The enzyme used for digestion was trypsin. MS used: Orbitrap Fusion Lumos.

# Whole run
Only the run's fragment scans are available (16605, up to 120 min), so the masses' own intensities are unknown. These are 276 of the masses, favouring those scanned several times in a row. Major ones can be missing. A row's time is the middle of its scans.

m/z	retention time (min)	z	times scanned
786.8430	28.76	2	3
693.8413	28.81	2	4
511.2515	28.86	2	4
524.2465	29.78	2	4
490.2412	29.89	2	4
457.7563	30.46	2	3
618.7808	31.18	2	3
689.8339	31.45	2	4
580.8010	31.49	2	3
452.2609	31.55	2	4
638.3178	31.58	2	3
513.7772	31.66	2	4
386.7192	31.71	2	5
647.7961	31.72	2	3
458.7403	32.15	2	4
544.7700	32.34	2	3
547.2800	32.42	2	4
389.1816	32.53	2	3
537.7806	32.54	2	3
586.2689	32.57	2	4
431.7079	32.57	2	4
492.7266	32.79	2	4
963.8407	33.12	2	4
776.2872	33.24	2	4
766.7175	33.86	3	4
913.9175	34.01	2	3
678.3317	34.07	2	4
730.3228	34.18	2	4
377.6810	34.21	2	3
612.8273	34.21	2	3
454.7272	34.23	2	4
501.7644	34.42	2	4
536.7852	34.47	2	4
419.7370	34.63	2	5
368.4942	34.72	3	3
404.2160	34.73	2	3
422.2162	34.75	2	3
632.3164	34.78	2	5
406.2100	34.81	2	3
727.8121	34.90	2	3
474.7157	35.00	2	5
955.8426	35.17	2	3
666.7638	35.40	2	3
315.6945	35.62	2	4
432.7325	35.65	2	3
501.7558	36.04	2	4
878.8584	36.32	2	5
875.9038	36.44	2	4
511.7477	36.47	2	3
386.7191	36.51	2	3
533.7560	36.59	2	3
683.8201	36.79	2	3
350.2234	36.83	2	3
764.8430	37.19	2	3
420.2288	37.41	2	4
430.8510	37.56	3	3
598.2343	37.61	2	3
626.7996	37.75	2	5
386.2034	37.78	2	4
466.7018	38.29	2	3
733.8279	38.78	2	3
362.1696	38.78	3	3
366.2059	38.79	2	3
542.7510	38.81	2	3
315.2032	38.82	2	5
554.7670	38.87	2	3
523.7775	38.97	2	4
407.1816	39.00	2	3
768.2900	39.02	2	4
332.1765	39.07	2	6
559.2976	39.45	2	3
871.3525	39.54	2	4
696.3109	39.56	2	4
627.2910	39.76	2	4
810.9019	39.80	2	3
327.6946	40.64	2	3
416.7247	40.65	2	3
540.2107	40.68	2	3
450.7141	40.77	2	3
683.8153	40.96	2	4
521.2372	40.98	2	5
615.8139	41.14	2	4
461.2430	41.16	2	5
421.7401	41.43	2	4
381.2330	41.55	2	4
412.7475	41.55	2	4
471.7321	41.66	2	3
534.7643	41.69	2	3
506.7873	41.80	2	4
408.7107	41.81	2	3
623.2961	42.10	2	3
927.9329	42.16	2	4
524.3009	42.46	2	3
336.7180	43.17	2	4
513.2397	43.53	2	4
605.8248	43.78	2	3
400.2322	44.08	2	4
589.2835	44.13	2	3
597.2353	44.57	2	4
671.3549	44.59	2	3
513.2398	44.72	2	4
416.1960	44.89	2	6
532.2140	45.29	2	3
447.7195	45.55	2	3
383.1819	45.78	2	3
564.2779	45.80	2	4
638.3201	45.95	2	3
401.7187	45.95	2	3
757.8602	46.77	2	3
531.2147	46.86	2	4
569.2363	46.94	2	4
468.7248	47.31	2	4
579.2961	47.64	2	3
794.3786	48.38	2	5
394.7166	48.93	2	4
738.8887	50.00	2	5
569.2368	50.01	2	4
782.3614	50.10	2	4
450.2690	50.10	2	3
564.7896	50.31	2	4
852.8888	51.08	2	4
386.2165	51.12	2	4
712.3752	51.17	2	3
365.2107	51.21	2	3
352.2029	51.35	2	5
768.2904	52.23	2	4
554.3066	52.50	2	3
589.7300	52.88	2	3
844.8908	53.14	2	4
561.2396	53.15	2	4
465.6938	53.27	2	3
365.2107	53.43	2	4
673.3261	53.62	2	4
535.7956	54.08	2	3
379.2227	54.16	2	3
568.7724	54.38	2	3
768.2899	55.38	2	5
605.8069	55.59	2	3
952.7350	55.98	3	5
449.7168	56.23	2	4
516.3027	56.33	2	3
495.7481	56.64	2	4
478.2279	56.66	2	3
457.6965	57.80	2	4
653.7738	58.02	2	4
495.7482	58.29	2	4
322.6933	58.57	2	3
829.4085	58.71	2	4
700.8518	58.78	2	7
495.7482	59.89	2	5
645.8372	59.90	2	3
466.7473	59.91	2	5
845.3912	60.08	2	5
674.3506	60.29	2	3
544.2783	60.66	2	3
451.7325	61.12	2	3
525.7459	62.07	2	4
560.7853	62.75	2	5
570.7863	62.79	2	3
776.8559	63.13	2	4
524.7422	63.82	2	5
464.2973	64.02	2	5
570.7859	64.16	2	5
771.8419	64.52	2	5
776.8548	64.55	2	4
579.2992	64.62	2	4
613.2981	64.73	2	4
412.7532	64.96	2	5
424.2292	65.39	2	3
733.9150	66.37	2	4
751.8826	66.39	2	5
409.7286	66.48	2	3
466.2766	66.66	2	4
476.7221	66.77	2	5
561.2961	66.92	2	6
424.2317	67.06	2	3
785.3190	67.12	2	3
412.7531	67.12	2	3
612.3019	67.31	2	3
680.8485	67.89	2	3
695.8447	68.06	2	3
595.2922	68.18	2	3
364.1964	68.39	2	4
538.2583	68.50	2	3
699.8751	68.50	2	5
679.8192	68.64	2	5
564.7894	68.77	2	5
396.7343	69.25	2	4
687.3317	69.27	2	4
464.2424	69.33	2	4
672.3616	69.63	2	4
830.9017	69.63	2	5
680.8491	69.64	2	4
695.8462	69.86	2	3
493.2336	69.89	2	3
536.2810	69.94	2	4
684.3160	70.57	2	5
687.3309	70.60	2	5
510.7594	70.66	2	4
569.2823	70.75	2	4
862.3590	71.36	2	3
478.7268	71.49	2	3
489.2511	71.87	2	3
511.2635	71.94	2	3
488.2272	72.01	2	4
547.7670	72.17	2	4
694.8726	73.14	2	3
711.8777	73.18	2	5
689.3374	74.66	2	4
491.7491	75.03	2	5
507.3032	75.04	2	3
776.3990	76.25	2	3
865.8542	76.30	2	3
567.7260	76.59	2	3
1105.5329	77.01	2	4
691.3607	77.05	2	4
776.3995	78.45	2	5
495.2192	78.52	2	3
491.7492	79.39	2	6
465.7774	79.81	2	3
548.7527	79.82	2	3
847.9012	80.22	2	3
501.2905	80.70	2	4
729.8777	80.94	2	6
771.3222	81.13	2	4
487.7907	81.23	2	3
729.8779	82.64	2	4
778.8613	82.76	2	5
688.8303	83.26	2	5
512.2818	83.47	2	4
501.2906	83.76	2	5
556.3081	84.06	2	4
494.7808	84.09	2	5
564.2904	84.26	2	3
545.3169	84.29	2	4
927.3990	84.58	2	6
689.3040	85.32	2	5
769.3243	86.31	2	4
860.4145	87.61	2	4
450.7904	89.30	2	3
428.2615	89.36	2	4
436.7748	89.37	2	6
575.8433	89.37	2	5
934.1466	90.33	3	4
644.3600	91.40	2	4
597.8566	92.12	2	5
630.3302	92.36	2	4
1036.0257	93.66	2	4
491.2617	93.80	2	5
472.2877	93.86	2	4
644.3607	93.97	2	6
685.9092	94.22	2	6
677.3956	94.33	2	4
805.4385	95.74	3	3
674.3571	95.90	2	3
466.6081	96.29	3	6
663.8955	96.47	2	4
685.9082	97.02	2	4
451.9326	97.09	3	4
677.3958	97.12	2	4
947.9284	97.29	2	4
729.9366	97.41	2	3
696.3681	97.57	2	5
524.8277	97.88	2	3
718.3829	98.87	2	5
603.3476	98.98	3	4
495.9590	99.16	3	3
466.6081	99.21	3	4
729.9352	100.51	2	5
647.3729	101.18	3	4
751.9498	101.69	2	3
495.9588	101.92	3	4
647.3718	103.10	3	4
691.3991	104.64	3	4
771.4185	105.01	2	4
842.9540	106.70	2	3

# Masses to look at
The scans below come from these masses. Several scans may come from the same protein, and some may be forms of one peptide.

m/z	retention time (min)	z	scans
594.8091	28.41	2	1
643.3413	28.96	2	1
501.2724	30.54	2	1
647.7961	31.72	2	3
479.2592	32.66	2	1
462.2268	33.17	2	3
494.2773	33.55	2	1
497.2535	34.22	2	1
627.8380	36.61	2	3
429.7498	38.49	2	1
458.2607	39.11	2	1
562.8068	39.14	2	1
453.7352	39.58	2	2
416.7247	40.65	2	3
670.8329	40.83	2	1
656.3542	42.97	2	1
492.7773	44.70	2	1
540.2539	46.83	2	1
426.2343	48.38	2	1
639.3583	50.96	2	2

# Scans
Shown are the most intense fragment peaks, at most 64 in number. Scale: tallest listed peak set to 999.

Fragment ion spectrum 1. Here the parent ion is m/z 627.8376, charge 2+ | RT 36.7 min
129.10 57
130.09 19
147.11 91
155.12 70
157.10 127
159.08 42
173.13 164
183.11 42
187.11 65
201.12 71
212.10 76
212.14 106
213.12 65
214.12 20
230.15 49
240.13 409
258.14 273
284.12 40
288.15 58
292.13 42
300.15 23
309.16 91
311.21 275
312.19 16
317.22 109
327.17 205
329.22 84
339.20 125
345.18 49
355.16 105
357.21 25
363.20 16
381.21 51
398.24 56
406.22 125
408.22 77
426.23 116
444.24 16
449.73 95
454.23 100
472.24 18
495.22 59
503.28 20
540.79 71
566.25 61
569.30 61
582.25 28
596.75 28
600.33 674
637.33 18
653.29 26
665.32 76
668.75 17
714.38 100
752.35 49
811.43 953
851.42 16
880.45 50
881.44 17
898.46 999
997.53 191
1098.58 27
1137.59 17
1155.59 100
What each peak is:
| m/z | ion |
|---|---|
| 147.11 | y1 |
| 317.22 | y3 |
| 503.28 | y5 |
| 600.33 | y6 |
| 714.38 | y7 |
| 811.43 | y8 |
| 406.22 | y8++ |
| 898.46 | y9 |
| 449.73 | y9++ |
| 997.53 | y10 |
| 1098.58 | y11 |
| 1155.59 | y12 |
| 157.10 | b2 |
| 258.14 | b3 |
| 357.21 | b4 |
| 444.24 | b5 |
| 130.09 | y1-NH3 |
| 880.45 | y9-H2O |
| 881.44 | y9-NH3 |
| 540.79 | y11-H2O++ |
| 1137.59 | y12-H2O |
| 569.30 | y12-H2O++ |
| 240.13 | b3-H2O |
| 339.20 | b4-H2O |
| 426.23 | b5-H2O |
| 637.33 | b7-H2O |
| 129.10 | a2 |
| 230.15 | a3 |
| 329.22 | a4 |
| 159.08 | internal-GT |
| 173.13 | internal-TV-CO |
| 183.11 | internal-TV-H2O |
| 187.11 | internal-VS |
| 201.12 | internal-TV |
| 212.10 | internal-PN |
| 284.12 | internal-PGE |
| 288.15 | internal-TVS |
| 300.15 | internal-EAV |
| 309.16 | internal-PNP |
| 345.18 | internal-GTVS |
| 355.16 | internal-PGEA |
| 454.23 | internal-PGEAV |
| 495.22 | internal-PNPGE |
| 566.25 | internal-PNPGEA |
Call: VGTVSPNPGEAVK [0.99]

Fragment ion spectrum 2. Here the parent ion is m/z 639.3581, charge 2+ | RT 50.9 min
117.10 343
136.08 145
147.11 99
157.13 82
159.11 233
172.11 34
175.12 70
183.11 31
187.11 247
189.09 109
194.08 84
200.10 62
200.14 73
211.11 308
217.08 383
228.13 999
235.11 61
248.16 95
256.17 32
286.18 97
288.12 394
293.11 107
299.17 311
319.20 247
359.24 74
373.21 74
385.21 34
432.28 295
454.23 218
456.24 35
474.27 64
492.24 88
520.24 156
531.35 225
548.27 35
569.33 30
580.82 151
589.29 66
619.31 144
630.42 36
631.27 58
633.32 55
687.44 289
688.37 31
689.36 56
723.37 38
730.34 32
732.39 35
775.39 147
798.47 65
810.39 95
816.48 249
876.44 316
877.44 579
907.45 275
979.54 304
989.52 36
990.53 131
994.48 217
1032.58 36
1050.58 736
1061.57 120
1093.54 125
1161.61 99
What each peak is:
| m/z | ion |
|---|---|
| 147.11 | y1 |
| 248.16 | y2 |
| 319.20 | y3 |
| 432.28 | y4 |
| 531.35 | y5 |
| 630.42 | y6 |
| 687.44 | y7 |
| 816.48 | y8 |
| 979.54 | y9 |
| 1050.58 | y10 |
| 228.13 | b2 |
| 299.17 | b3 |
| 798.47 | y8-H2O |
| 1032.58 | y10-H2O |
| 1161.61 | y11-NH3 |
| 580.82 | y11-H2O++ |
| 211.11 | b2-NH3 |
| 631.27 | b6-NH3 |
| 730.34 | b7-NH3 |
| 200.14 | a2 |
| 172.11 | internal-QA-CO |
| 200.10 | internal-QA |
| 235.11 | internal-AY |
| 256.17 | internal-GVV |
| 286.18 | internal-IAT |
| 293.11 | internal-YE |
| 385.21 | internal-EGVV |
| 136.08 | imm Y |
Call: VQAYEGVVIATK [0.99]
Likely also present: SEAITSVDDAIR, 2+, precursor 638.82. Ions: y1 175.12, b2 217.08, b3 288.12, y3 359.24, y4 474.27, y5 589.29, y6 688.37, y7 775.39, y8 876.44, y9 989.52

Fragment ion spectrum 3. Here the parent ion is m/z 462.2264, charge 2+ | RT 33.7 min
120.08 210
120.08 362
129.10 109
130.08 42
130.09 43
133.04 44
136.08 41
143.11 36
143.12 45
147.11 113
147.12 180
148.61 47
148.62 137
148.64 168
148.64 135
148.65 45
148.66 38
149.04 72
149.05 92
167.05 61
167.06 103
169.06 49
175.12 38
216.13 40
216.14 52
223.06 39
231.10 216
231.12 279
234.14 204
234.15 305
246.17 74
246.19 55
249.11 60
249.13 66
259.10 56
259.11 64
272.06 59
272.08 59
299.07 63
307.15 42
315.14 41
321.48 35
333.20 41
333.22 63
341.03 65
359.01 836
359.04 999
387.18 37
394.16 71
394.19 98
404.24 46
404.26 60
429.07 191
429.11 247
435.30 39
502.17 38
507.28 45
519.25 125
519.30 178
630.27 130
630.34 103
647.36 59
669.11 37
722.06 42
What each peak is:
| m/z | ion |
|---|---|
| 147.12 | y1 |
| 234.15 | y2 |
| 333.22 | y3 |
| 404.26 | y4 |
| 129.10 | y1-H2O |
| 130.09 | y1-NH3 |
| 216.14 | y2-H2O |
| 259.11 | b2-H2O |
| 387.18 | b3-H2O |
| 502.17 | b4-H2O |
| 249.13 | a2 |
| 120.08 | imm F |
Call: EFQDAVSK [0.99]

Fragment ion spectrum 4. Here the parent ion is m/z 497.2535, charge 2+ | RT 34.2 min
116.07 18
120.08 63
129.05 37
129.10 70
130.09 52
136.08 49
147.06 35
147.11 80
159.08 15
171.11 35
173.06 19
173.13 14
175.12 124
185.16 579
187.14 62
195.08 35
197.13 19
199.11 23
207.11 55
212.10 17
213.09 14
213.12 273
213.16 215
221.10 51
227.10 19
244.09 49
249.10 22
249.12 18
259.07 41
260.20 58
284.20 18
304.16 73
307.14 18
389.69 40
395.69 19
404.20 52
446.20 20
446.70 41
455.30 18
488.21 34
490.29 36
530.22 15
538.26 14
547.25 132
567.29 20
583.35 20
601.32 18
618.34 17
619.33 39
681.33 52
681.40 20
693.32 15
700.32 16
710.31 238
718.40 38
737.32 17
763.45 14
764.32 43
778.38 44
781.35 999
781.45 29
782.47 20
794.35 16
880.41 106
What each peak is:
| m/z | ion |
|---|---|
| 175.12 | y1 |
| 304.16 | y2 |
| 547.25 | y4 |
| 710.31 | y5 |
| 781.35 | y6 |
| 880.41 | y7 |
| 213.16 | b2 |
| 284.20 | b3 |
| 530.22 | y4-NH3 |
| 764.32 | y6-NH3 |
| 185.16 | a2 |
| 171.11 | internal-VA |
| 244.09 | internal-NE |
| 136.08 | imm Y |
Call: LVAYNEER [0.99]

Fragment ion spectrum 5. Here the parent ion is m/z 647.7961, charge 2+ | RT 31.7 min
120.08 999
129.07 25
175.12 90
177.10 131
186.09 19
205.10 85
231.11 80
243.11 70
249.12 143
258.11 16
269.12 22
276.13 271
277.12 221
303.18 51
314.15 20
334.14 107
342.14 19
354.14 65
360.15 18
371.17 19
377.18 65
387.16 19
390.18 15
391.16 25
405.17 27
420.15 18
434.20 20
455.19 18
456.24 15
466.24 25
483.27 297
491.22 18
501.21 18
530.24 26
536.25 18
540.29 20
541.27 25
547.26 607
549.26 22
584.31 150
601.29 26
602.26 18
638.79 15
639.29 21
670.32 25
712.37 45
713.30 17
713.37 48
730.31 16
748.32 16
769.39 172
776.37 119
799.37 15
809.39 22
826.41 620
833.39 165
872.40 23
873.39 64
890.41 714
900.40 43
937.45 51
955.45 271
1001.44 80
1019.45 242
What each peak is:
| m/z | ion |
|---|---|
| 175.12 | y1 |
| 303.18 | y2 |
| 547.26 | y4 |
| 776.37 | y6 |
| 833.39 | y7 |
| 890.41 | y8 |
| 1019.45 | y9 |
| 129.07 | b2 |
| 276.13 | b3 |
| 405.17 | b4 |
| 748.32 | b8 |
| 483.27 | y4-CH4SO |
| 530.24 | y4-NH3 |
| 584.31 | y5-CH4SO |
| 712.37 | y6-CH4SO |
| 769.39 | y7-CH4SO |
| 826.41 | y8-CH4SO |
| 872.40 | y8-H2O |
| 873.39 | y8-NH3 |
| 955.45 | y9-CH4SO |
| 1001.44 | y9-H2O |
| 387.16 | b4-H2O |
| 501.21 | b6-H2O |
| 730.31 | b8-H2O |
| 377.18 | a4 |
| 638.79 | precursor-H2O++ |
| 177.10 | internal-GF-CO |
| 186.09 | internal-GQ |
| 205.10 | internal-GF |
| 243.11 | internal-GGQ |
| 249.12 | internal-FE-CO |
| 277.12 | internal-FE |
| 334.14 | internal-GFE |
| 391.16 | internal-GFEG |
| 120.08 | imm F |
| 639.29 | precursor-H2O++ M+1 |
Call: AGFEGGQTPM(+15.99)QR [0.99]

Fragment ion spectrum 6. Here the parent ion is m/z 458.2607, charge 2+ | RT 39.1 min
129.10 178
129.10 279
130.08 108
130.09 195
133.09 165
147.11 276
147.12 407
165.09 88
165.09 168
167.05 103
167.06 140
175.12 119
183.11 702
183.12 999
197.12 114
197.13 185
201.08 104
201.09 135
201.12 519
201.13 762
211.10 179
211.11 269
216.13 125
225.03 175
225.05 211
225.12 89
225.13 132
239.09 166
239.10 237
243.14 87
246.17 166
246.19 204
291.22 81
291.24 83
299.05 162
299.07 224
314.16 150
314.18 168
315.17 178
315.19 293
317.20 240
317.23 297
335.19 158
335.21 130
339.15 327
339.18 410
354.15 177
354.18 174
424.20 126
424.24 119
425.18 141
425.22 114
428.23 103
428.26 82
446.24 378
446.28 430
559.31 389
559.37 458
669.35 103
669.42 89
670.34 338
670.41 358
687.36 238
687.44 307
What each peak is:
| m/z | ion |
|---|---|
| 147.12 | y1 |
| 246.19 | y2 |
| 317.23 | y3 |
| 446.28 | y4 |
| 559.37 | y5 |
| 687.44 | y6 |
| 670.34 | b6 |
| 129.10 | y1-H2O |
| 130.09 | y1-NH3 |
| 428.26 | y4-H2O |
| 669.42 | y6-H2O |
| 670.41 | y6-NH3 |
| 335.21 | y6-H2O++ |
| 211.11 | b2-H2O |
| 339.18 | b3-H2O |
| 201.13 | a2 |
| 314.18 | internal-IEA |
Call: EVQIEAVK [0.99]

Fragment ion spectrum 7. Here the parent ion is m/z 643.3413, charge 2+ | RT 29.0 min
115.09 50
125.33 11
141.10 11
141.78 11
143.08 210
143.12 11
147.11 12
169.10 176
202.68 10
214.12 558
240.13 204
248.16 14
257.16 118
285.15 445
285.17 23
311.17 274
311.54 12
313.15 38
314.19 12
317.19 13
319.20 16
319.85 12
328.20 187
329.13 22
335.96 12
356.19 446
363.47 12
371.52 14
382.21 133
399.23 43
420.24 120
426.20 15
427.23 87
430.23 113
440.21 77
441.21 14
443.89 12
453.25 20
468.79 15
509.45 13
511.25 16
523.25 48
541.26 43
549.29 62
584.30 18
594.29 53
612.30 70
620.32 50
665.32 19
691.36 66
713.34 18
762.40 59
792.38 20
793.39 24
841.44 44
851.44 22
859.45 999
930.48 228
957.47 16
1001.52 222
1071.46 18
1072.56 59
What each peak is:
| m/z | ion |
|---|---|
| 147.11 | y1 |
| 248.16 | y2 |
| 319.20 | y3 |
| 420.24 | y4 |
| 549.29 | y5 |
| 620.32 | y6 |
| 691.36 | y7 |
| 762.40 | y8 |
| 859.45 | y9 |
| 430.23 | y9++ |
| 930.48 | y10 |
| 1001.52 | y11 |
| 1072.56 | y12 |
| 143.08 | b2 |
| 214.12 | b3 |
| 285.15 | b4 |
| 356.19 | b5 |
| 427.23 | b6 |
| 841.44 | y9-H2O |
| 115.09 | a2 |
| 257.16 | a4 |
| 328.20 | a5 |
| 399.23 | a6 |
| 141.10 | internal-AP-CO |
| 169.10 | internal-AP |
| 240.13 | internal-AAP |
| 311.17 | internal-AAAP |
| 440.21 | internal-PAAAE |
| 541.26 | internal-PAAAET |
| 441.21 | internal-PAAAE M+1 |
Call: AAAAAAPAAAETATK [0.99]

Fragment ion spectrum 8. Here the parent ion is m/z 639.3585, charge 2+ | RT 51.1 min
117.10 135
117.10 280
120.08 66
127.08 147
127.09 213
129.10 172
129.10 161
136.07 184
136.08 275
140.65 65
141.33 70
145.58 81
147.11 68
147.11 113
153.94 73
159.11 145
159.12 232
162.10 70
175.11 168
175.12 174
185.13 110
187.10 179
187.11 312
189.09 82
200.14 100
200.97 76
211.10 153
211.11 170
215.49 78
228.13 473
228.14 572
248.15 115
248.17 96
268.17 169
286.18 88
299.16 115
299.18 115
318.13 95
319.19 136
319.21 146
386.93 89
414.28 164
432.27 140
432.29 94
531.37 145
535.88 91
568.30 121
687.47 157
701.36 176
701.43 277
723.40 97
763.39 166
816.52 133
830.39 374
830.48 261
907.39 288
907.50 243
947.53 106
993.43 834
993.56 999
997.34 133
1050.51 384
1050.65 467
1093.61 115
Same precursor as scan 2 and at about the same time. Shared peaks include that scan's b2, b3, y1 and y2.
What each peak is:
| m/z | ion |
|---|---|
| 147.11 | y1 |
| 248.17 | y2 |
| 319.21 | y3 |
| 432.29 | y4 |
| 531.37 | y5 |
| 687.47 | y7 |
| 816.52 | y8 |
| 228.14 | b2 |
| 299.18 | b3 |
| 129.10 | y1-H2O |
| 414.28 | y4-H2O |
| 211.11 | b2-NH3 |
| 200.14 | a2 |
| 136.08 | imm Y |
Call: VQAYEGVVIATK [0.99]

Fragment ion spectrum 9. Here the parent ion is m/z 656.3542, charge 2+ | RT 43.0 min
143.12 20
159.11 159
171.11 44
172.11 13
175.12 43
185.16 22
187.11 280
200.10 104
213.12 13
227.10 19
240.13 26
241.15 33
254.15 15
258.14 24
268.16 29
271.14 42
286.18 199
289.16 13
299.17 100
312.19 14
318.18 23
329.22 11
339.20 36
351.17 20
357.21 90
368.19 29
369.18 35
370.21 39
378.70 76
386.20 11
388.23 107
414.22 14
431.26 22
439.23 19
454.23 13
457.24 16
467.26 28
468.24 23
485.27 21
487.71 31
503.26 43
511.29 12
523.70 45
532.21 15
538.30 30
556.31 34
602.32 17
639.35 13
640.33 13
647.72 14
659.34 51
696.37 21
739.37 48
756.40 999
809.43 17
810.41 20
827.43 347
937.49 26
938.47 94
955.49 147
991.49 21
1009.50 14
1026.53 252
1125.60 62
What each peak is:
| m/z | ion |
|---|---|
| 175.12 | y1 |
| 289.16 | y2 |
| 388.23 | y3 |
| 503.26 | y4 |
| 602.32 | y5 |
| 659.34 | y6 |
| 756.40 | y7 |
| 378.70 | y7++ |
| 827.43 | y8 |
| 414.22 | y8++ |
| 955.49 | y9 |
| 1026.53 | y10 |
| 1125.60 | y11 |
| 187.11 | b2 |
| 286.18 | b3 |
| 357.21 | b4 |
| 485.27 | b5 |
| 556.31 | b6 |
| 739.37 | y7-NH3 |
| 810.41 | y8-NH3 |
| 937.49 | y9-H2O |
| 938.47 | y9-NH3 |
| 1009.50 | y10-NH3 |
| 268.16 | b3-H2O |
| 339.20 | b4-H2O |
| 467.26 | b5-H2O |
| 468.24 | b5-NH3 |
| 538.30 | b6-H2O |
| 159.11 | a2 |
| 329.22 | a4 |
| 143.12 | internal-VA-CO |
| 171.11 | internal-VA |
| 172.11 | internal-AQ-CO |
| 200.10 | internal-AQ |
| 254.15 | internal-PGV |
| 271.14 | internal-AQA |
| 299.17 | internal-VAQ |
| 368.19 | internal-AQAP |
| 369.18 | internal-PGVD |
| 370.21 | internal-VAQA |
Call: SVVAQAPGVDVNR [0.99]

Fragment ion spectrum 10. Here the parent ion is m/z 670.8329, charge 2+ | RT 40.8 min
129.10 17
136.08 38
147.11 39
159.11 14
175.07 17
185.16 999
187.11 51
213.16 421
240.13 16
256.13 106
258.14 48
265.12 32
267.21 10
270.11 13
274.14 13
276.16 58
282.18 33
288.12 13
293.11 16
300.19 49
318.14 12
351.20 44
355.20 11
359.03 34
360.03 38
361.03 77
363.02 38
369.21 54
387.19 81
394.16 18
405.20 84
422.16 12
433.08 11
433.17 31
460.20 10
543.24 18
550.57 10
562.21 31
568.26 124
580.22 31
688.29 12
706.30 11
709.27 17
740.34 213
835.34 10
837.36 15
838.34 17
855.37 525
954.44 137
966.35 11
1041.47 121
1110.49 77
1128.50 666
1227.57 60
What each peak is:
| m/z | ion |
|---|---|
| 147.11 | y1 |
| 276.16 | y2 |
| 405.20 | y3 |
| 568.26 | y4 |
| 740.34 | y6 |
| 855.37 | y7 |
| 954.44 | y8 |
| 1041.47 | y9 |
| 1128.50 | y10 |
| 1227.57 | y11 |
| 213.16 | b2 |
| 300.19 | b3 |
| 129.10 | y1-H2O |
| 258.14 | y2-H2O |
| 387.19 | y3-H2O |
| 837.36 | y7-H2O |
| 838.34 | y7-NH3 |
| 1110.49 | y10-H2O |
| 282.18 | b3-H2O |
| 369.21 | b4-H2O |
| 185.16 | a2 |
| 159.11 | internal-VS-CO |
| 175.07 | internal-SS |
| 187.11 | internal-VS |
| 256.13 | internal-VSS-H2O |
| 265.12 | internal-TY |
| 270.11 | internal-DAT-H2O |
| 274.14 | internal-VSS |
| 288.12 | internal-DAT |
| 293.11 | internal-YE |
| 394.16 | internal-TYE |
| 422.16 | internal-YEE |
| 136.08 | imm Y |
Call: IVSSVDATYEEK [0.99]

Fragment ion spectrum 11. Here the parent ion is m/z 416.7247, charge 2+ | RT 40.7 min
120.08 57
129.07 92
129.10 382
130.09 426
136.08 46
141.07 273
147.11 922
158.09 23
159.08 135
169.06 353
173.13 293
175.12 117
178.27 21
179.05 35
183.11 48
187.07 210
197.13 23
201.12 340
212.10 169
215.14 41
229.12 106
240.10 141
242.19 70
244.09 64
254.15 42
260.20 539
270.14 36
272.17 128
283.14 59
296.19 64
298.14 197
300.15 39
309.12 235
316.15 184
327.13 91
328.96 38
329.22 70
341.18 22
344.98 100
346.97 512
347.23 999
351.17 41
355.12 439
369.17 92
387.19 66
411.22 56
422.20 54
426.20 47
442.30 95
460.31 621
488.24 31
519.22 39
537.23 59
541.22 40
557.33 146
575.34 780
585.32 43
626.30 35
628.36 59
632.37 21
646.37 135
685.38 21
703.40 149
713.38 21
What each peak is:
| m/z | ion |
|---|---|
| 147.11 | y1 |
| 260.20 | y2 |
| 347.23 | y3 |
| 460.31 | y4 |
| 575.34 | y5 |
| 646.37 | y6 |
| 703.40 | y7 |
| 187.07 | b2 |
| 129.10 | y1-H2O |
| 130.09 | y1-NH3 |
| 242.19 | y2-H2O |
| 329.22 | y3-H2O |
| 442.30 | y4-H2O |
| 557.33 | y5-H2O |
| 628.36 | y6-H2O |
| 685.38 | y7-H2O |
| 169.06 | b2-H2O |
| 240.10 | b3-H2O |
| 355.12 | b4-H2O |
| 159.08 | a2 |
| 129.07 | internal-GA |
| 173.13 | internal-LS-CO |
| 183.11 | internal-LS-H2O |
| 201.12 | internal-LS |
| 229.12 | internal-DL |
| 244.09 | internal-GAD |
| 298.14 | internal-DLS-H2O |
| 300.15 | internal-ADL |
| 316.15 | internal-DLS |
| 387.19 | internal-ADLS |
Call: EGADLSLK [0.99]

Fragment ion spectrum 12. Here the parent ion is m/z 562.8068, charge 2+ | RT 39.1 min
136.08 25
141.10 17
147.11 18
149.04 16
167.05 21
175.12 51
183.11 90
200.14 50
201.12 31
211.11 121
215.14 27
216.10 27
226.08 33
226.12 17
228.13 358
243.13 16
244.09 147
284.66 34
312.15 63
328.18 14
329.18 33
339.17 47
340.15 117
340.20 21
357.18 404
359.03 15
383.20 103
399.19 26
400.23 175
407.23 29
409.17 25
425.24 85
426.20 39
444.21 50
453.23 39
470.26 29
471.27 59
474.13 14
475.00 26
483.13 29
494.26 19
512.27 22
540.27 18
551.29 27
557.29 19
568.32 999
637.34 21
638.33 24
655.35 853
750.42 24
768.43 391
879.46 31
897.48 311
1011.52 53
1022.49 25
What each peak is:
| m/z | ion |
|---|---|
| 175.12 | y1 |
| 400.23 | y4 |
| 471.27 | y5 |
| 568.32 | y6 |
| 284.66 | y6++ |
| 655.35 | y7 |
| 328.18 | y7++ |
| 768.43 | y8 |
| 897.48 | y9 |
| 1011.52 | y10 |
| 228.13 | b2 |
| 357.18 | b3 |
| 470.26 | b4 |
| 557.29 | b5 |
| 383.20 | y4-NH3 |
| 551.29 | y6-NH3 |
| 638.33 | y7-NH3 |
| 750.42 | y8-H2O |
| 211.11 | b2-NH3 |
| 339.17 | b3-H2O |
| 340.15 | b3-NH3 |
| 453.23 | b4-NH3 |
| 540.27 | b5-NH3 |
| 200.14 | a2 |
| 329.18 | a3 |
| 183.11 | internal-LS-H2O |
| 201.12 | internal-LS |
| 215.14 | internal-EL-CO |
| 216.10 | internal-NE-CO |
| 226.08 | internal-NE-H2O |
| 226.12 | internal-APG |
| 243.13 | internal-EL |
| 244.09 | internal-NE |
| 444.21 | internal-NELS |
Call: LNELSPAPGAR [0.99]

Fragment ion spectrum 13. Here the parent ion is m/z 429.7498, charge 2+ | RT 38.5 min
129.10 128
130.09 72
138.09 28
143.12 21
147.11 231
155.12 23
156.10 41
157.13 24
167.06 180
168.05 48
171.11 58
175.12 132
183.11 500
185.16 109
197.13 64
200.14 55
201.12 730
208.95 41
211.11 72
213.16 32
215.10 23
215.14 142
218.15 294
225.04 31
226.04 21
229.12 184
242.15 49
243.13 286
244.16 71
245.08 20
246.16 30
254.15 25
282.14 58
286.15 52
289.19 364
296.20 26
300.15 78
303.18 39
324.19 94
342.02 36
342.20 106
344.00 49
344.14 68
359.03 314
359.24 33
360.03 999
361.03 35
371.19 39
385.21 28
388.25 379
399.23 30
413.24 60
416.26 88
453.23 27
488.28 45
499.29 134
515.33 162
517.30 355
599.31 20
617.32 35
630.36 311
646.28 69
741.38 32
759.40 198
What each peak is:
| m/z | ion |
|---|---|
| 147.11 | y1 |
| 218.15 | y2 |
| 289.19 | y3 |
| 388.25 | y4 |
| 517.30 | y5 |
| 229.12 | b2 |
| 342.20 | b3 |
| 129.10 | y1-H2O |
| 130.09 | y1-NH3 |
| 200.14 | y2-H2O |
| 499.29 | y5-H2O |
| 211.11 | b2-H2O |
| 324.19 | b3-H2O |
| 453.23 | b4-H2O |
| 201.12 | a2 |
| 143.12 | internal-VA-CO |
| 171.11 | internal-VA |
| 185.16 | internal-VL-CO |
| 213.16 | internal-VL |
| 215.14 | internal-LE-CO |
| 242.15 | internal-VAA |
| 243.13 | internal-LE |
| 282.14 | internal-EVA-H2O |
| 300.15 | internal-EVA |
| 371.19 | internal-EVAA |
| 413.24 | internal-LEVA |
Call: EVLEVAAK [0.99]

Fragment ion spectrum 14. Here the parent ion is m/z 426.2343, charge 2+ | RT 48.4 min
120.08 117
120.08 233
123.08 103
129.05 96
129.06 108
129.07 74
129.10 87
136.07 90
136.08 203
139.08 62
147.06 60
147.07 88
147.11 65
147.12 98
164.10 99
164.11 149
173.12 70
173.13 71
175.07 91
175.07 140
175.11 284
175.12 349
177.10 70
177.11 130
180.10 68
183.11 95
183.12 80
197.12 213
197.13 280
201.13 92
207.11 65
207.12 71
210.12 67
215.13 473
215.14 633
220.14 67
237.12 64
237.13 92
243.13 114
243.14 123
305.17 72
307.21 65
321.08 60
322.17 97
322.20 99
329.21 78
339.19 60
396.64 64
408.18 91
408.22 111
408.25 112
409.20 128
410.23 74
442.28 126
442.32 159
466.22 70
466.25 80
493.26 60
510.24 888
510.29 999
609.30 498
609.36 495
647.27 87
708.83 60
What each peak is:
| m/z | ion |
|---|---|
| 175.12 | y1 |
| 322.20 | y2 |
| 305.17 | y5++ |
| 243.14 | b2 |
| 493.26 | y4-NH3 |
| 215.14 | a2 |
| 120.08 | imm F |
Call: ELVTSFR [0.98]

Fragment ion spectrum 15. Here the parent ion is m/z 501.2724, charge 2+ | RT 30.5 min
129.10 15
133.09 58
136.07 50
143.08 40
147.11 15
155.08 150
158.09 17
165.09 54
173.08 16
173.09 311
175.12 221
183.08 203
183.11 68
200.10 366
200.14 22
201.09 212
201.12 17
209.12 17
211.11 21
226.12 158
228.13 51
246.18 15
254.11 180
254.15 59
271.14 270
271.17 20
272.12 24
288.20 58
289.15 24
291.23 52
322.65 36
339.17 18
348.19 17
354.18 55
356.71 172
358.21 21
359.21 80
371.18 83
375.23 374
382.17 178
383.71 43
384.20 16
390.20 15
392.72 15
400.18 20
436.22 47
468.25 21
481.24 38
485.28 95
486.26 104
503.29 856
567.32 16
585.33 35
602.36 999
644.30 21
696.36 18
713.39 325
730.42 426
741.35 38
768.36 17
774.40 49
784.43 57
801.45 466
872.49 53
What each peak is:
| m/z | ion |
|---|---|
| 175.12 | y1 |
| 288.20 | y2 |
| 375.23 | y3 |
| 503.29 | y4 |
| 602.36 | y5 |
| 730.42 | y6 |
| 801.45 | y7 |
| 872.49 | y8 |
| 201.09 | b2 |
| 272.12 | b3 |
| 400.18 | b4 |
| 158.09 | y1-NH3 |
| 271.17 | y2-NH3 |
| 358.21 | y3-NH3 |
| 485.28 | y4-H2O |
| 486.26 | y4-NH3 |
| 585.33 | y5-NH3 |
| 713.39 | y6-NH3 |
| 356.71 | y6-H2O++ |
| 784.43 | y7-NH3 |
| 392.72 | y7-NH3++ |
| 183.08 | b2-H2O |
| 254.11 | b3-H2O |
| 382.17 | b4-H2O |
| 481.24 | b5-H2O |
| 173.09 | a2 |
| 143.08 | internal-AA |
| 183.11 | internal-SI-H2O |
| 200.10 | internal-AQ |
| 200.14 | internal-QV-CO |
| 201.12 | internal-SI |
| 228.13 | internal-QV |
| 271.14 | internal-AAQ |
Call: EAAQVQSIR [0.99]

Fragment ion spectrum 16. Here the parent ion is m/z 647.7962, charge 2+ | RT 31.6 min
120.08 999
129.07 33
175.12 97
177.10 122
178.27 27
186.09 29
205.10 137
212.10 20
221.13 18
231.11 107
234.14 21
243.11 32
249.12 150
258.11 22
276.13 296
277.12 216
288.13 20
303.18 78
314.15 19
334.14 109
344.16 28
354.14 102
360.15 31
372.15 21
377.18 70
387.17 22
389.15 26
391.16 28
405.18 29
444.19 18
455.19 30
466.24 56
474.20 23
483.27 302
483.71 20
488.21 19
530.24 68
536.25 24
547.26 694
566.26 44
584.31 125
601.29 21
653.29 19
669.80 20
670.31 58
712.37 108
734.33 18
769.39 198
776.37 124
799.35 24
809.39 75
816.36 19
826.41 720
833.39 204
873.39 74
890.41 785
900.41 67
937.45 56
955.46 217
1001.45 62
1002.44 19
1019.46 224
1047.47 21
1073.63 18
Same precursor as scan 5 and at about the same time. Recurring here: scan 5's b4, y1, y2, y4, y6, y7, y8 and y9.
What each peak is:
| m/z | ion |
|---|---|
| 175.12 | y1 |
| 303.18 | y2 |
| 547.26 | y4 |
| 776.37 | y6 |
| 833.39 | y7 |
| 890.41 | y8 |
| 1019.46 | y9 |
| 129.07 | b2 |
| 276.13 | b3 |
| 405.18 | b4 |
| 483.27 | y4-CH4SO |
| 530.24 | y4-NH3 |
| 584.31 | y5-CH4SO |
| 712.37 | y6-CH4SO |
| 769.39 | y7-CH4SO |
| 816.36 | y7-NH3 |
| 826.41 | y8-CH4SO |
| 873.39 | y8-NH3 |
| 955.46 | y9-CH4SO |
| 1001.45 | y9-H2O |
| 1002.44 | y9-NH3 |
| 387.17 | b4-H2O |
| 444.19 | b5-H2O |
| 377.18 | a4 |
| 177.10 | internal-GF-CO |
| 186.09 | internal-GQ |
| 205.10 | internal-GF |
| 243.11 | internal-GGQ |
| 249.12 | internal-FE-CO |
| 277.12 | internal-FE |
| 334.14 | internal-GFE |
| 344.16 | internal-GGQT |
| 372.15 | internal-EGGQ |
| 391.16 | internal-GFEG |
| 474.20 | internal-QTPM(+15.99) |
| 120.08 | imm F |
Call: AGFEGGQTPM(+15.99)QR [0.99]

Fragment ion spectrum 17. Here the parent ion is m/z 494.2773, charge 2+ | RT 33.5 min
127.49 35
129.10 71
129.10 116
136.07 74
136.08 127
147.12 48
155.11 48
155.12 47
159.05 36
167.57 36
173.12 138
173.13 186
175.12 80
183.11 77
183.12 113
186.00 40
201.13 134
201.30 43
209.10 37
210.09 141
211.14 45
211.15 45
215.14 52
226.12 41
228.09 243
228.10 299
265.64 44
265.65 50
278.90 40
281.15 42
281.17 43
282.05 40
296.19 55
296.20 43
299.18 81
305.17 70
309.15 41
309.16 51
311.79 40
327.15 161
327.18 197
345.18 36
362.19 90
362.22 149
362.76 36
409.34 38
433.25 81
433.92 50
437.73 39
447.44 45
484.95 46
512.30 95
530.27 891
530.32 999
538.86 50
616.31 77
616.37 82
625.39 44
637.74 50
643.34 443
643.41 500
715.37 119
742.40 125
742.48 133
What each peak is:
| m/z | ion |
|---|---|
| 147.12 | y1 |
| 305.17 | y3 |
| 362.22 | y4 |
| 433.25 | y5 |
| 530.32 | y6 |
| 265.65 | y6++ |
| 643.41 | y7 |
| 742.48 | y8 |
| 345.18 | b4 |
| 129.10 | y1-H2O |
| 512.30 | y6-H2O |
| 625.39 | y7-H2O |
| 228.10 | b3-H2O |
| 327.18 | b4-H2O |
Call: GSTVLPAGTGK [0.90]

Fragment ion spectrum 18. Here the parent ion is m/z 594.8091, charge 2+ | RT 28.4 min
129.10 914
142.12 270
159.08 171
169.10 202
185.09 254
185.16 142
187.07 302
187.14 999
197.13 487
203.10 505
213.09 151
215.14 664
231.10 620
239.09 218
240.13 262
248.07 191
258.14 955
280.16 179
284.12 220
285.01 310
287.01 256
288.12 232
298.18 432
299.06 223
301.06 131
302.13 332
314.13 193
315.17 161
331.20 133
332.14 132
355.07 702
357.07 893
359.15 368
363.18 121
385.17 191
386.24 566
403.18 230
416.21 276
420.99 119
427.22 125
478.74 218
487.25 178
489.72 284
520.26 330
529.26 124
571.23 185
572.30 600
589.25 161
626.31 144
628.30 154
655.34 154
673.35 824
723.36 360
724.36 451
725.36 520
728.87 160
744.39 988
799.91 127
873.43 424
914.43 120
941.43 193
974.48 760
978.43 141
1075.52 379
What each peak is:
| m/z | ion |
|---|---|
| 258.14 | y3 |
| 386.24 | y4 |
| 572.30 | y6 |
| 673.35 | y7 |
| 744.39 | y8 |
| 873.43 | y9 |
| 974.48 | y10 |
| 1075.52 | y11 |
| 215.14 | b2 |
| 240.13 | y3-H2O |
| 655.34 | y7-H2O |
| 478.74 | y10-H2O++ |
| 529.26 | y11-H2O++ |
| 197.13 | b2-H2O |
| 298.18 | b3-H2O |
| 427.22 | b4-H2O |
| 187.14 | a2 |
| 159.08 | internal-TG |
| 169.10 | internal-PA |
| 185.09 | internal-TT-H2O |
| 187.07 | internal-GE |
| 203.10 | internal-TT |
| 213.09 | internal-TE-H2O |
| 231.10 | internal-TE |
| 284.12 | internal-TEA-H2O |
| 288.12 | internal-TGE |
| 302.13 | internal-TEA |
| 314.13 | internal-TTE-H2O |
| 315.17 | internal-GEK |
| 332.14 | internal-TTE |
| 359.15 | internal-EATG |
| 403.18 | internal-TTEA |
| 416.21 | internal-TGEK |
Call: ITTEATGEKPAA [0.99]

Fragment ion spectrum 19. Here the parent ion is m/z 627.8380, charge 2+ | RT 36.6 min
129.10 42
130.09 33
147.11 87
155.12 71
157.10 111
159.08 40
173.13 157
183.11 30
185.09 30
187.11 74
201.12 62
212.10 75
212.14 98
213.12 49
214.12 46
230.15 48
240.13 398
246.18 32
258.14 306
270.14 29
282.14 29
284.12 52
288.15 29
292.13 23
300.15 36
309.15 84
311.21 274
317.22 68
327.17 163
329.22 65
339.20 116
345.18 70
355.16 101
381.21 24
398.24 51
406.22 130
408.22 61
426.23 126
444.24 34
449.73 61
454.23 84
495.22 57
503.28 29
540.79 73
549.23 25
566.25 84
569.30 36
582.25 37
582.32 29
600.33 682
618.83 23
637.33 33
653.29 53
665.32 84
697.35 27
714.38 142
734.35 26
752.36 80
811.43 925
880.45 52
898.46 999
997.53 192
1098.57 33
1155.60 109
Same precursor as scan 1 and at about the same time. Shared peaks include that scan's y7, y8, y8++, y9, y9++, y10, y11 and y12.
What each peak is:
| m/z | ion |
|---|---|
| 147.11 | y1 |
| 246.18 | y2 |
| 317.22 | y3 |
| 503.28 | y5 |
| 600.33 | y6 |
| 714.38 | y7 |
| 811.43 | y8 |
| 406.22 | y8++ |
| 898.46 | y9 |
| 449.73 | y9++ |
| 997.53 | y10 |
| 1098.57 | y11 |
| 1155.60 | y12 |
| 157.10 | b2 |
| 258.14 | b3 |
| 444.24 | b5 |
| 130.09 | y1-NH3 |
| 582.32 | y6-H2O |
| 697.35 | y7-NH3 |
| 880.45 | y9-H2O |
| 540.79 | y11-H2O++ |
| 569.30 | y12-H2O++ |
| 240.13 | b3-H2O |
| 339.20 | b4-H2O |
| 426.23 | b5-H2O |
| 637.33 | b7-H2O |
| 129.10 | a2 |
| 230.15 | a3 |
| 618.83 | precursor-H2O++ |
| 159.08 | internal-GT |
| 173.13 | internal-TV-CO |
| 183.11 | internal-TV-H2O |
| 185.09 | internal-SP |
| 187.11 | internal-VS |
| 201.12 | internal-TV |
| 212.10 | internal-PN |
| 270.14 | internal-TVS-H2O |
| 282.14 | internal-EAV-H2O |
| 284.12 | internal-PGE |
| 288.15 | internal-TVS |
| 300.15 | internal-EAV |
| 309.15 | internal-PNP |
| 345.18 | internal-GTVS |
| 355.16 | internal-PGEA |
| 454.23 | internal-PGEAV |
| 495.22 | internal-PNPGE |
| 566.25 | internal-PNPGEA |
Call: VGTVSPNPGEAVK [0.99]

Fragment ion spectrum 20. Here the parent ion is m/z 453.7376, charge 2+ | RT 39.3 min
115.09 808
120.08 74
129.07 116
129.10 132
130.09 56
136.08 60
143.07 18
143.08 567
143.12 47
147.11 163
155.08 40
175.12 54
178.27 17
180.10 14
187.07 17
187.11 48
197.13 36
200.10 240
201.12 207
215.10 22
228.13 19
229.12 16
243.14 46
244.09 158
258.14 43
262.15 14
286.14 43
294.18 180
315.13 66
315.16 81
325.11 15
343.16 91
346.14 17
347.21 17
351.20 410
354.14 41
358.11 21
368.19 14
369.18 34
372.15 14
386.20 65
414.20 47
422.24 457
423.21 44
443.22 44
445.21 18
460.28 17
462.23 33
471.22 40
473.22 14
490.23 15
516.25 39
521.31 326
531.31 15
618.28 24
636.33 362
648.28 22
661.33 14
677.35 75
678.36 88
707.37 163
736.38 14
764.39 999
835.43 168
What each peak is:
| m/z | ion |
|---|---|
| 147.11 | y1 |
| 294.18 | y2 |
| 351.20 | y3 |
| 422.24 | y4 |
| 521.31 | y5 |
| 636.33 | y6 |
| 707.37 | y7 |
| 764.39 | y8 |
| 835.43 | y9 |
| 143.08 | b2 |
| 200.10 | b3 |
| 129.10 | y1-H2O |
| 130.09 | y1-NH3 |
| 115.09 | a2 |
| 129.07 | internal-AG |
| 187.07 | internal-AD |
| 187.11 | internal-DV-CO |
| 215.10 | internal-DV |
| 228.13 | internal-VAG |
| 244.09 | internal-GAD |
| 286.14 | internal-ADV |
| 315.13 | internal-AGAD |
| 343.16 | internal-GADV |
| 120.08 | imm F |
Call: AAGADVAGFK [0.99]

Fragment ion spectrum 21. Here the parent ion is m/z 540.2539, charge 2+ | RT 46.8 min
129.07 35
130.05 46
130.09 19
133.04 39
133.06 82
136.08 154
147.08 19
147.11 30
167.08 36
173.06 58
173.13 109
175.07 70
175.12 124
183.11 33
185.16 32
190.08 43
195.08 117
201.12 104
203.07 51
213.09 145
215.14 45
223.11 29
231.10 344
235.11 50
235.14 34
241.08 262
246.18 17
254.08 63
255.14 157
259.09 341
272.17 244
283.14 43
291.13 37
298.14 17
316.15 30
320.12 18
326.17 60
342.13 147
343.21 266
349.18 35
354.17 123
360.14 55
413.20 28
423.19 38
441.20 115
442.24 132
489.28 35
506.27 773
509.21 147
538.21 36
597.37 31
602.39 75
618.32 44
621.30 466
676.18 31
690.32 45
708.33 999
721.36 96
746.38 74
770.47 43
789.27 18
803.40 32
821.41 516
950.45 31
What each peak is:
| m/z | ion |
|---|---|
| 175.12 | y1 |
| 272.17 | y2 |
| 343.21 | y3 |
| 506.27 | y4 |
| 621.30 | y5 |
| 708.33 | y6 |
| 821.41 | y7 |
| 950.45 | y8 |
| 259.09 | b2 |
| 255.14 | y2-NH3 |
| 690.32 | y6-H2O |
| 803.40 | y7-H2O |
| 241.08 | b2-H2O |
| 354.17 | b3-H2O |
| 441.20 | b4-H2O |
| 231.10 | a2 |
| 173.13 | internal-LS-CO |
| 175.07 | internal-SD-CO |
| 183.11 | internal-LS-H2O |
| 201.12 | internal-LS |
| 203.07 | internal-SD |
| 235.11 | internal-YA |
| 298.14 | internal-LSD-H2O |
| 316.15 | internal-LSD |
| 136.08 | imm Y |
Call: EELSDYAPR [0.99]

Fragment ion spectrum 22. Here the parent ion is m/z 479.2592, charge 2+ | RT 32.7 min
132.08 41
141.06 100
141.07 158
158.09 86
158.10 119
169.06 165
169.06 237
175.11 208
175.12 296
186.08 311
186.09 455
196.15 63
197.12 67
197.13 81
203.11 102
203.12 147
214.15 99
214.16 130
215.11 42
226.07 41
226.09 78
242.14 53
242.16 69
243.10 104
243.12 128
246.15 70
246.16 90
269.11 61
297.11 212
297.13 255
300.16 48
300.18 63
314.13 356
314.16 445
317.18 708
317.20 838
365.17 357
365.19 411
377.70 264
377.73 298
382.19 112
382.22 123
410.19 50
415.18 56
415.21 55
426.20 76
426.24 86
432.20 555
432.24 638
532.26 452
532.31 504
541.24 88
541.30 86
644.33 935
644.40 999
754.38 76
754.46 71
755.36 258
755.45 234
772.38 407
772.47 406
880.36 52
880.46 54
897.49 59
What each peak is:
| m/z | ion |
|---|---|
| 175.12 | y1 |
| 246.16 | y2 |
| 317.20 | y3 |
| 432.24 | y4 |
| 644.40 | y6 |
| 772.47 | y7 |
| 186.09 | b2 |
| 314.16 | b3 |
| 300.18 | y3-NH3 |
| 415.21 | y4-NH3 |
| 754.46 | y7-H2O |
| 755.45 | y7-NH3 |
| 377.73 | y7-H2O++ |
| 169.06 | b2-NH3 |
| 297.13 | b3-NH3 |
| 158.10 | a2 |
Call: ANQIVDAAR [0.99]

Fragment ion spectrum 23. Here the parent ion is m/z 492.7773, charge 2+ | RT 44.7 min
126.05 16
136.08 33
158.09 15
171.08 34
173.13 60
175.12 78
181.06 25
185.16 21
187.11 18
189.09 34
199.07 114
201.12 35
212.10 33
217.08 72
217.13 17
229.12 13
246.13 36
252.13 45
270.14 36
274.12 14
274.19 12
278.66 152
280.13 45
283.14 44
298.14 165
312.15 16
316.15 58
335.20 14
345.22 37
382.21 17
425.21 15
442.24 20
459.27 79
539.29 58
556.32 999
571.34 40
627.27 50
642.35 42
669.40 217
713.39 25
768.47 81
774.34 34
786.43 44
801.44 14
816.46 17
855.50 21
What each peak is:
| m/z | ion |
|---|---|
| 175.12 | y1 |
| 274.19 | y2 |
| 345.22 | y3 |
| 459.27 | y4 |
| 556.32 | y5 |
| 278.66 | y5++ |
| 669.40 | y6 |
| 335.20 | y6++ |
| 768.47 | y7 |
| 855.50 | y8 |
| 217.08 | b2 |
| 316.15 | b3 |
| 158.09 | y1-NH3 |
| 442.24 | y4-NH3 |
| 539.29 | y5-NH3 |
| 199.07 | b2-H2O |
| 298.14 | b3-H2O |
| 189.09 | a2 |
| 187.11 | internal-SV |
| 212.10 | internal-PN |
| 283.14 | internal-PNA |
| 382.21 | internal-PNAV |
Call: ESVLPNAVR [0.99]

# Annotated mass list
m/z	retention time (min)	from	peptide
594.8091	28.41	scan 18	ITTEATGEKPAA
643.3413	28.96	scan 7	AAAAAAPAAAETATK
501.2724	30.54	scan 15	EAAQVQSIR
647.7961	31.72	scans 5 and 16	AGFEGGQTPM(+15.99)QR
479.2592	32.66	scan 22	ANQIVDAAR
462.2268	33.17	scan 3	EFQDAVSK
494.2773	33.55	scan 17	GSTVLPAGTGK
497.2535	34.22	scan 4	LVAYNEER
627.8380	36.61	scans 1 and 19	VGTVSPNPGEAVK
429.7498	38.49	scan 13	EVLEVAAK
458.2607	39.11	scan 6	EVQIEAVK
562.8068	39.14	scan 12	LNELSPAPGAR
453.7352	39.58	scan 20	AAGADVAGFK
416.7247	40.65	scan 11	EGADLSLK
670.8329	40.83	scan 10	IVSSVDATYEEK
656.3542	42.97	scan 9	SVVAQAPGVDVNR
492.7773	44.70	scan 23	ESVLPNAVR
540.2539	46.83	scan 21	EELSDYAPR
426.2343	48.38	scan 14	ELVTSFR
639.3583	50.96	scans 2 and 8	VQAYEGVVIATK